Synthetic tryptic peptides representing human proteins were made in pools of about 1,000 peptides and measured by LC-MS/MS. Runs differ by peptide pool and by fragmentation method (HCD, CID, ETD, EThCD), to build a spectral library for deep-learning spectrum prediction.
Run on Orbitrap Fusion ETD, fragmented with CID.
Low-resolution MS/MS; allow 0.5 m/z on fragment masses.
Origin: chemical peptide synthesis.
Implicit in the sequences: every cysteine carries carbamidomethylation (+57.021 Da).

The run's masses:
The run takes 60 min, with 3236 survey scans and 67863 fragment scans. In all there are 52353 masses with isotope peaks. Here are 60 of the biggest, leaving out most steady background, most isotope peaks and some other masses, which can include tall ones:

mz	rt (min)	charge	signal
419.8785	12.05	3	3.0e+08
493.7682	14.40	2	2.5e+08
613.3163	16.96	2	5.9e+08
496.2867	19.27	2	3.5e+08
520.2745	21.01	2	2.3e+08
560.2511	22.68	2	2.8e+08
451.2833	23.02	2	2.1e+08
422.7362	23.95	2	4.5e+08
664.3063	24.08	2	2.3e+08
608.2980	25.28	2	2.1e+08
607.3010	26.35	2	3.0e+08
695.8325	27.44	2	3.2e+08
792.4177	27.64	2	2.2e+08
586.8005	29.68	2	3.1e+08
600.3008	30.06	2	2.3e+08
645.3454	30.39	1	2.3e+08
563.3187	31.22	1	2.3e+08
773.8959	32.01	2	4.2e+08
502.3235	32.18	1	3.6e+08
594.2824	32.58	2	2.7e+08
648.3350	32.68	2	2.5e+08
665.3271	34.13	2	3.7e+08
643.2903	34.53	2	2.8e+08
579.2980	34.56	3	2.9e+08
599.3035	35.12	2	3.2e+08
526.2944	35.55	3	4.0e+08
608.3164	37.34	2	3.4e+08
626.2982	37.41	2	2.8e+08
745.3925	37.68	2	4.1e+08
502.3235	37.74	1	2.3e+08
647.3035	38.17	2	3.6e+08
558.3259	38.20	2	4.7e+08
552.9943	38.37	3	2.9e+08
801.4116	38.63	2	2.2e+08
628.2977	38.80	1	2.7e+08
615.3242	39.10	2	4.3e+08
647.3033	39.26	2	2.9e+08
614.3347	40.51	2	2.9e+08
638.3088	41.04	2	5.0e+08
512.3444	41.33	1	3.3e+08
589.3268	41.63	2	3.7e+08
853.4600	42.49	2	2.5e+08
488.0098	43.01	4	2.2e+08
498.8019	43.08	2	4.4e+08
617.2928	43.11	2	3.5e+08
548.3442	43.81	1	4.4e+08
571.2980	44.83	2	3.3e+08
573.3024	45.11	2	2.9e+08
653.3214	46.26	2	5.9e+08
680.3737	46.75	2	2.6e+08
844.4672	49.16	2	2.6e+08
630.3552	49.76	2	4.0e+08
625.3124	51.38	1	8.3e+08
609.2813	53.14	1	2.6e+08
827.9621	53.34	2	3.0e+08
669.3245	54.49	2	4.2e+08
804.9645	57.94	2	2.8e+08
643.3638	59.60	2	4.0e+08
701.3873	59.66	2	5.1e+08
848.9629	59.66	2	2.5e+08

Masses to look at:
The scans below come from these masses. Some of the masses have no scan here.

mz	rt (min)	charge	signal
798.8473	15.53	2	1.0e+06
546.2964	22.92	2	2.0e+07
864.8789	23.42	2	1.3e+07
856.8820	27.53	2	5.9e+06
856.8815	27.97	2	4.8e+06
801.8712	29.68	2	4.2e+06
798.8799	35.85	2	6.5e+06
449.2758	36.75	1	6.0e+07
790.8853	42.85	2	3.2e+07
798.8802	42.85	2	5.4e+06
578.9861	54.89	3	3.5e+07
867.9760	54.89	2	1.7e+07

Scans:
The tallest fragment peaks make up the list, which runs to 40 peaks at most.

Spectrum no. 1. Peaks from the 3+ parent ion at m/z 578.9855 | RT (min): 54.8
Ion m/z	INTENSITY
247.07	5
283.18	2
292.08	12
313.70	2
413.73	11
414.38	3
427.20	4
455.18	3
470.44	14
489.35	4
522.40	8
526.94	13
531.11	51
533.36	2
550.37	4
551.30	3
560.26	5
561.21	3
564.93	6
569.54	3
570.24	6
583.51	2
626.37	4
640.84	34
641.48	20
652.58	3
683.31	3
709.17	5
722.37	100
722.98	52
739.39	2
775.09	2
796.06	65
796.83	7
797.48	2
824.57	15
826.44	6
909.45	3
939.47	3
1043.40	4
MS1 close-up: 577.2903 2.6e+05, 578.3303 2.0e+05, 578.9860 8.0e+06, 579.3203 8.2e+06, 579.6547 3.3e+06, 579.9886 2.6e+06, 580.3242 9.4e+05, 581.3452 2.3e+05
Proposed peptide: SGFYDLLISIHLASAK
Probability correct: 99%
Peaks accounted for:
- b3, 292.08
- y8++, 413.73
- a4, 427.20
- y9++, 470.44
- y5, 489.35
- y10++, 526.94
- y14+++, 531.11
- b5, 570.24
- y6, 626.37
- y12++, 640.84
- b6, 683.31
- y13++, 722.37
- y7, 739.39
- y14++, 796.06
- y15++, 824.57
- y8, 826.44
- b8, 909.45
- y9, 939.47

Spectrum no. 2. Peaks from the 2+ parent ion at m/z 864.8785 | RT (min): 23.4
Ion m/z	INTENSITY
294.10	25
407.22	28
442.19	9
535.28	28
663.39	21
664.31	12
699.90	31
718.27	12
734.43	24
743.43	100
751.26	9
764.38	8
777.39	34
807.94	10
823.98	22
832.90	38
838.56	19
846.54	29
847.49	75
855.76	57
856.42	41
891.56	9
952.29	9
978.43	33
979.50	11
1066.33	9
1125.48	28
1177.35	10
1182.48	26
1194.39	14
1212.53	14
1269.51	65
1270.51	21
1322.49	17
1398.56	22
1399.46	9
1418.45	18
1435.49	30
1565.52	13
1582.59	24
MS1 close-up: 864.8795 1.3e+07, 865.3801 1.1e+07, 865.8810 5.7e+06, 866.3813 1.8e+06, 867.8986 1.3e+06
Proposed peptide: NESEGSM[Oxidation]NSNQQLFK
Probability correct: 99%
Peaks accounted for:
- y2, 294.10
- y3, 407.22
- b4-H2O, 442.19
- y4, 535.28
- y5, 663.39
- y5 M+1, 664.31
- y12++, 699.90
- y13-H2O++, 734.43
- y13++, 743.43
- b7, 751.26
- y6, 777.39
- y14++, 807.94
- prec-H2O++, 855.76
- b9, 952.29
- y8, 978.43
- y8 M+1, 979.50
- b10, 1066.33
- y9, 1125.48
- b11-NH3, 1177.35
- b11, 1194.39
- y10, 1212.53
- y11, 1269.51
- y11 M+1, 1270.51
- b12, 1322.49
- y12, 1398.56
- y12 M+1, 1399.46
- b13-NH3, 1418.45
- b13, 1435.49
- b14-NH3, 1565.52
- b14, 1582.59

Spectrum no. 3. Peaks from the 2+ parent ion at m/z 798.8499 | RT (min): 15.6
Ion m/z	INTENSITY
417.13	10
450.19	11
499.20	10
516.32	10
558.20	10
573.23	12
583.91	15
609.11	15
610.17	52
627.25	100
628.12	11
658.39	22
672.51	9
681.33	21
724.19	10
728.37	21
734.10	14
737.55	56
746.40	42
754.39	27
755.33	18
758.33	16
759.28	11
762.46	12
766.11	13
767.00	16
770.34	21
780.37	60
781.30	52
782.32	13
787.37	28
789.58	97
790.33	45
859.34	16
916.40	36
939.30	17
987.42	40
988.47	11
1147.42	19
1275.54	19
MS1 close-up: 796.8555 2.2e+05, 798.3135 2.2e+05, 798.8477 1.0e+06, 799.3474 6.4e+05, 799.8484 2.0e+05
Proposed peptide: KQNSSIEEACQSES
Probability correct: 90%
Peaks accounted for:
- y4, 450.19
- y5, 610.17
- b6, 658.39
- y6, 681.33
- b13++, 746.40
- b7-NH3, 770.34
- b7, 787.37
- prec-H2O++, 789.58
- b8, 916.40
- y8, 939.30
- b9, 987.42
- b9 M+1, 988.47
- b10, 1147.42
- b11, 1275.54

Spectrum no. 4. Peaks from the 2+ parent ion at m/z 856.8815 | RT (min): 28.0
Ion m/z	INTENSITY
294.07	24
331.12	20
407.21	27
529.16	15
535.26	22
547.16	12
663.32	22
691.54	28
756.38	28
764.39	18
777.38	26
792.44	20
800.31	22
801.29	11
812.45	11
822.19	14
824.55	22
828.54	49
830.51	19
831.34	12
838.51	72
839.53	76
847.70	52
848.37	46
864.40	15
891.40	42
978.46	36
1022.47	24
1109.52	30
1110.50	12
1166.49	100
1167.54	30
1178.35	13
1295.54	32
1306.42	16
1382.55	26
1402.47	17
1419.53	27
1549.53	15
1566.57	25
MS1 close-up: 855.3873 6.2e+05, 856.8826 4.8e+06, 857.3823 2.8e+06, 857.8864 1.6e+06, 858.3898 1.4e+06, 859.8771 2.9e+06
Compared with scan 2, this peptide measures about 15.99 Da lighter. Shared peaks include that scan's y2, y3, y4, y5, y6 and y8. Moved by the same mass: scan 2's b11 to 1178.35, b12 to 1306.42, b13 to 1419.53, b14 to 1566.57, y9 to 1109.52.
Proposed peptide: NESEGSMNSNQQLFK
Probability correct: 85%
Next best: NESESGMNSNQQLFK (confidence 15%)
Two adjacent residues could be the other way round.
Peaks accounted for (top candidate):
- y2, 294.07
- b3, 331.12
- y3, 407.21
- y4, 535.26
- y5, 663.32
- y6, 777.38
- y14++, 800.31
- prec-H2O++, 847.70
- y7, 864.40
- y8, 978.46
- y9, 1109.52
- y9 M+1, 1110.50
- b11, 1178.35
- b12, 1306.42
- y12, 1382.55
- b13-NH3, 1402.47
- b13, 1419.53
- b14-NH3, 1549.53
- b14, 1566.57

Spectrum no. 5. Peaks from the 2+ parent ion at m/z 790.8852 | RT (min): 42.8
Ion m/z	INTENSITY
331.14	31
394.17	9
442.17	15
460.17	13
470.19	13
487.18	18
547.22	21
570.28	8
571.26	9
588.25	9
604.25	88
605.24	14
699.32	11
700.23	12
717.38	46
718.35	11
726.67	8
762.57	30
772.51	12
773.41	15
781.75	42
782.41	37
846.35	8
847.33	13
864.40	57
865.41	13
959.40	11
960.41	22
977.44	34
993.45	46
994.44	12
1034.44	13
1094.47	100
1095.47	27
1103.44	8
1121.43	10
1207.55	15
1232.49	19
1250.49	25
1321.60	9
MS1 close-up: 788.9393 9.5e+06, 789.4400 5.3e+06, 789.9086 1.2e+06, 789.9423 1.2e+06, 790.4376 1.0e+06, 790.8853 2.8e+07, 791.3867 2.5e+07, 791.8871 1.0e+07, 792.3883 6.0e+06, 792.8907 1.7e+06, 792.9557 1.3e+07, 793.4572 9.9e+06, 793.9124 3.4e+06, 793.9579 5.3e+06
Proposed peptide: MQNLTEFIGSEPSK
Probability correct: 99%
Peaks accounted for:
- y3, 331.14
- y4-H2O, 442.17
- y4, 460.17
- b4-NH3, 470.19
- b4, 487.18
- y5, 547.22
- b5-H2O, 570.28
- b5-NH3, 571.26
- b5, 588.25
- y6, 604.25
- y6 M+1, 605.24
- b6-H2O or y7-H2O, 699.32
- b6-NH3, 700.23
- y7, 717.38
- y7 M+1, 718.35
- prec-H2O++, 781.75
- b7-NH3 or y8-NH3, 847.33
- y8, 864.40
- y8 M+1, 865.41
- b8-H2O, 959.40
- b8-NH3, 960.41
- b8, 977.44
- y9, 993.45
- y9 M+1, 994.44
- b9, 1034.44
- y10, 1094.47
- y10 M+1, 1095.47
- b10-H2O, 1103.44
- b10, 1121.43
- y11, 1207.55
- b11-H2O, 1232.49
- b11, 1250.49
- y12, 1321.60

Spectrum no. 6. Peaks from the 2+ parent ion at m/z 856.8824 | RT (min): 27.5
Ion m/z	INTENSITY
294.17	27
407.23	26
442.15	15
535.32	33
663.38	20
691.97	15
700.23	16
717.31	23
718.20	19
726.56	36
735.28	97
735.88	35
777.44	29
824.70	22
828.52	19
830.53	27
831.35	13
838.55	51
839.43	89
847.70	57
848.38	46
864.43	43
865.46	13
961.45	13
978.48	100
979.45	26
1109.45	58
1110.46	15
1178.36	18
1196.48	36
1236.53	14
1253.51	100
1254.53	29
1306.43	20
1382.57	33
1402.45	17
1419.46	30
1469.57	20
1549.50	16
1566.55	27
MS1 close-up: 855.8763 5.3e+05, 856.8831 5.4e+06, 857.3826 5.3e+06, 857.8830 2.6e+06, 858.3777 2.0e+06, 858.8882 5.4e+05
Same precursor as scan 4 and at about the same time. Shared peaks include scan 4's y3, y4, y5, y6, y7, y8, y9 and y12.
Proposed peptide: NESEGSMNSNQQLFK
Probability correct: 99%
Peaks accounted for:
- y2, 294.17
- y3, 407.23
- b4-H2O, 442.15
- y4, 535.32
- y5, 663.38
- y12++, 691.97
- b7-H2O, 717.31
- b7 or y13++, 735.28
- y6, 777.44
- prec-H2O++, 847.70
- y7, 864.43
- y7 M+1, 865.46
- y8-NH3, 961.45
- y8, 978.48
- y8 M+1, 979.45
- y9, 1109.45
- y9 M+1, 1110.46
- b11, 1178.36
- y10, 1196.48
- y11-NH3, 1236.53
- y11, 1253.51
- y11 M+1, 1254.53
- b12, 1306.43
- y12, 1382.57
- b13-NH3, 1402.45
- b13, 1419.46
- y13, 1469.57
- b14-NH3, 1549.50
- b14, 1566.55

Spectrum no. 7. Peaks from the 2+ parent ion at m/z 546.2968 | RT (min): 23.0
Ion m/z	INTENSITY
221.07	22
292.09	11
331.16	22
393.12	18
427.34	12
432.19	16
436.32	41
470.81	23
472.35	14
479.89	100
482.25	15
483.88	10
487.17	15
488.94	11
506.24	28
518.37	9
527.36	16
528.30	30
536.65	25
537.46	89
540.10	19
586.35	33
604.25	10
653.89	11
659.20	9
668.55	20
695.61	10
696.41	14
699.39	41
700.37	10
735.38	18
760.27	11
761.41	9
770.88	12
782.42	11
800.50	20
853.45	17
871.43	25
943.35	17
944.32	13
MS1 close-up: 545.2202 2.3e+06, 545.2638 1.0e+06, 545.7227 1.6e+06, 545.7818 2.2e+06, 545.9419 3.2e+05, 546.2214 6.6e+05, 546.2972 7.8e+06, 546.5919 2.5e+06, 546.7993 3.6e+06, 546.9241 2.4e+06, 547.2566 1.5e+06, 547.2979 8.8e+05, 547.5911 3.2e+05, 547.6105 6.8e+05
Proposed peptide: VHHLVLTASD
Probability correct: 99%
Peaks accounted for:
- y2, 221.07
- y3, 292.09
- y4, 393.12
- b8++, 436.32
- b9++, 479.89
- b4, 487.17
- y5, 506.24
- prec-H2O++, 537.46
- b5, 586.35
- b6, 699.39
- b7-H2O, 782.42
- b7, 800.50
- b8-H2O, 853.45
- b8, 871.43

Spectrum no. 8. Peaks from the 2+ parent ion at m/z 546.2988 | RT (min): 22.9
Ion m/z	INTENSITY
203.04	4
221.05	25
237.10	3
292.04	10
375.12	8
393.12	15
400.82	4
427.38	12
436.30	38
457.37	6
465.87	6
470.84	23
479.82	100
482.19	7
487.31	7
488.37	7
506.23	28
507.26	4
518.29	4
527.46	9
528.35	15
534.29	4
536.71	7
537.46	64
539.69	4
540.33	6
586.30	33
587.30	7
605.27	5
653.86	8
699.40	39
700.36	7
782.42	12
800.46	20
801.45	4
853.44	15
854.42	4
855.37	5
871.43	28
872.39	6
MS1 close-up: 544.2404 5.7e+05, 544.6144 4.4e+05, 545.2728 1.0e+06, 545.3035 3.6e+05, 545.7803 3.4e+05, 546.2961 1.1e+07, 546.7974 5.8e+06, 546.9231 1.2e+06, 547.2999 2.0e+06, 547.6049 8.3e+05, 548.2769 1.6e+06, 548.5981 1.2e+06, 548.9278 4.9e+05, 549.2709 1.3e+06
The same precursor as scan 7 and at about the same time. Shared peaks include that scan's b7, b8, b8++, b9++, y2, y3, y4 and y5.
Proposed peptide: VHHLVLTASD
Probability correct: 90%
Peaks accounted for:
- y2-H2O, 203.04
- y2, 221.05
- b2, 237.10
- y3, 292.04
- y4-H2O, 375.12
- y4, 393.12
- b8-H2O++, 427.38
- b8++, 436.30
- b9++, 479.82
- b4, 487.31
- y5, 506.23
- y5 M+1, 507.26
- prec-H2O++, 537.46
- b5, 586.30
- y6, 605.27
- b6, 699.40
- b7-H2O, 782.42
- b7, 800.46
- b7 M+1, 801.45
- b8-H2O, 853.44
- b8-H2O M+1, 854.42
- y8, 855.37
- b8, 871.43
- b8 M+1, 872.39

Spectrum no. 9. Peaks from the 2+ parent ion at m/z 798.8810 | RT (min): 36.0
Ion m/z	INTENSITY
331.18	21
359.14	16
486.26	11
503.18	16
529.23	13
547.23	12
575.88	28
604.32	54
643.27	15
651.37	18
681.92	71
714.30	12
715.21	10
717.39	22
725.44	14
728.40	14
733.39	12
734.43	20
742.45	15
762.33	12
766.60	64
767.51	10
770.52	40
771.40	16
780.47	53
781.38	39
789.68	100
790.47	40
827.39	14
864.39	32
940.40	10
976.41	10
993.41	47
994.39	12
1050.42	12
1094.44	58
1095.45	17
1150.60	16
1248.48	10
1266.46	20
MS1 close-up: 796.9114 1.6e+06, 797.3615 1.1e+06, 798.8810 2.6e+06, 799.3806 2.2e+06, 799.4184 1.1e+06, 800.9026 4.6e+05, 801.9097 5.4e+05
Relative to scan 5, this peptide measures about 15.99 Da heavier. Shared peaks include scan 5's y3, y5, y7, y8, y9 and y10. Moved by the same mass: scan 5's b4 to 503.18, b9 to 1050.42, b11 to 1266.46.
Proposed peptide: M[Oxidation]QNLTEFIGSEPSK
Probability correct: 99%
Peaks accounted for:
- y3, 331.18
- y7++, 359.14
- b4-NH3, 486.26
- b4, 503.18
- y5-H2O, 529.23
- y5, 547.23
- y6 or b5, 604.32
- y7, 717.39
- y13++, 725.44
- b6, 733.39
- prec-H2O++, 789.68
- y8, 864.39
- b8-NH3 or y9-NH3, 976.41
- y9, 993.41
- y9 M+1, 994.39
- b9, 1050.42
- y10, 1094.44
- y10 M+1, 1095.45
- b11-H2O, 1248.48
- b11, 1266.46

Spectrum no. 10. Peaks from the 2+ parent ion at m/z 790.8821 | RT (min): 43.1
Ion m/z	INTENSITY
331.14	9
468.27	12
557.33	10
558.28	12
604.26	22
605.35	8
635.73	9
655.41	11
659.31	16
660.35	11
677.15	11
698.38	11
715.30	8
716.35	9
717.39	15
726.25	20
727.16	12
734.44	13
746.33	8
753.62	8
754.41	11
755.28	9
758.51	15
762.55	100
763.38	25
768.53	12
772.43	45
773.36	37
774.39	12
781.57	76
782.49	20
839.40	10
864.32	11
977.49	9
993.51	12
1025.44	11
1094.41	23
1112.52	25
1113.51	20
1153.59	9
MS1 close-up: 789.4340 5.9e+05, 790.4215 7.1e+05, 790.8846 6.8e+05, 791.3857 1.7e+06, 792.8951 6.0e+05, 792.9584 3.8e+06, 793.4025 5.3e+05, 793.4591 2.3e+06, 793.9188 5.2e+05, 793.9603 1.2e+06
The same precursor as scan 5 and at about the same time. Recurring here: that scan's b8, y3, y6, y9 and y10.
Proposed peptide: MQNLTEFIGSEPSK
Probability correct: 85%
Next best: something unlisted (confidence 15%)
Peaks accounted for:
- y3, 331.14
- y6, 604.26
- y6 M+1, 605.35
- y7 or b6, 717.39
- prec-H2O++, 781.57
- b7 or y8, 864.32
- b8, 977.49
- y9, 993.51
- y10, 1094.41

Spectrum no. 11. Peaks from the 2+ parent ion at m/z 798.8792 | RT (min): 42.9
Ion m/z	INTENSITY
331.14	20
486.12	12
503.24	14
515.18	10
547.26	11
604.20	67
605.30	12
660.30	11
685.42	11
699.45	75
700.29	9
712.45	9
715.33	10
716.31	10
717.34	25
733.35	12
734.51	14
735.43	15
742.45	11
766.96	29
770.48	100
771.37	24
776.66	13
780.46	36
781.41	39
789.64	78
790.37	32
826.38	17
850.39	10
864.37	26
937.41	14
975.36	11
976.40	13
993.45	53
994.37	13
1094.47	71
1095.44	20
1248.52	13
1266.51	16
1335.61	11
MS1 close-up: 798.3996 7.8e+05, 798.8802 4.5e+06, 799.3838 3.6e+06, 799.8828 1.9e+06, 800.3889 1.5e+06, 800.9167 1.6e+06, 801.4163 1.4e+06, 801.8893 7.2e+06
The same precursor as scan 9, but 7 min later. The peaks in common include scan 9's b6, b11, y3, y5, y7, y8, y9 and y10.
Proposed peptide: M[Oxidation]QNLTEFIGSEPSK
Probability correct: 99%
Peaks accounted for:
- y3, 331.14
- b4-NH3, 486.12
- b4, 503.24
- y5, 547.26
- y6 or b5, 604.20
- b6-H2O, 715.33
- y7, 717.34
- b6, 733.35
- prec-H2O++, 789.64
- y8, 864.37
- b8-H2O or y9-H2O, 975.36
- b8-NH3 or y9-NH3, 976.40
- y9, 993.45
- y9 M+1, 994.37
- y10, 1094.47
- y10 M+1, 1095.44
- b11-H2O, 1248.52
- b11, 1266.51
- a12, 1335.61

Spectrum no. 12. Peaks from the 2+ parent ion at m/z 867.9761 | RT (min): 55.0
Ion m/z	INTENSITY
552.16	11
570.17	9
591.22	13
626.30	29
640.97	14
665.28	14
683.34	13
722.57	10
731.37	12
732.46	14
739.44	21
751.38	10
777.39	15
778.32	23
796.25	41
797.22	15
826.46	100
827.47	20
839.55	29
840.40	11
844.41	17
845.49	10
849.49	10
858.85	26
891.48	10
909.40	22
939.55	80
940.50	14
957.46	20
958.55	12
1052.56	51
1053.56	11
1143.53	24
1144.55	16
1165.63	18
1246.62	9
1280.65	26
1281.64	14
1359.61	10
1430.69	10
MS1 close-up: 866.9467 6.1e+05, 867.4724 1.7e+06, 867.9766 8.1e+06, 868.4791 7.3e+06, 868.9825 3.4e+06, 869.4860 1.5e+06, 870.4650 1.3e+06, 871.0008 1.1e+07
Same neutral mass as scan 1, in a different charge state and at about the same time. Recurring here: scan 1's b6, b8, y6, y7, y8, y9, y12++ and y13++.
Proposed peptide: SGFYDLLISIHLASAK
Probability correct: 99%
Peaks accounted for:
- b5-H2O, 552.16
- b5, 570.17
- y6, 626.30
- y12++, 640.97
- b6-H2O, 665.28
- b6, 683.34
- y13++, 722.57
- y7, 739.44
- b7-H2O, 778.32
- b7, 796.25
- b7 M+1, 797.22
- y8, 826.46
- y8 M+1, 827.47
- prec-H2O++, 858.85
- b8-H2O, 891.48
- b8, 909.40
- y9, 939.55
- y9 M+1, 940.50
- y10, 1052.56
- y10 M+1, 1053.56
- y11, 1165.63
- b11, 1246.62
- y12, 1280.65
- y12 M+1, 1281.64
- b12, 1359.61
- b13, 1430.69

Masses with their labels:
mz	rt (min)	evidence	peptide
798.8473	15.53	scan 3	KQNSSIEEACQSES
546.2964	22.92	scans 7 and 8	VHHLVLTASD
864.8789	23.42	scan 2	NESEGSM[Oxidation]NSNQQLFK
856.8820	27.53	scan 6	NESEGSMNSNQQLFK
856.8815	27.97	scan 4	NESEGSMNSNQQLFK
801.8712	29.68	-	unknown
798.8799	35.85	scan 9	M[Oxidation]QNLTEFIGSEPSK
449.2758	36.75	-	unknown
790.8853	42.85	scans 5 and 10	MQNLTEFIGSEPSK
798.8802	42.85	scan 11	M[Oxidation]QNLTEFIGSEPSK
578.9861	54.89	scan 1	SGFYDLLISIHLASAK
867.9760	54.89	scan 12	SGFYDLLISIHLASAK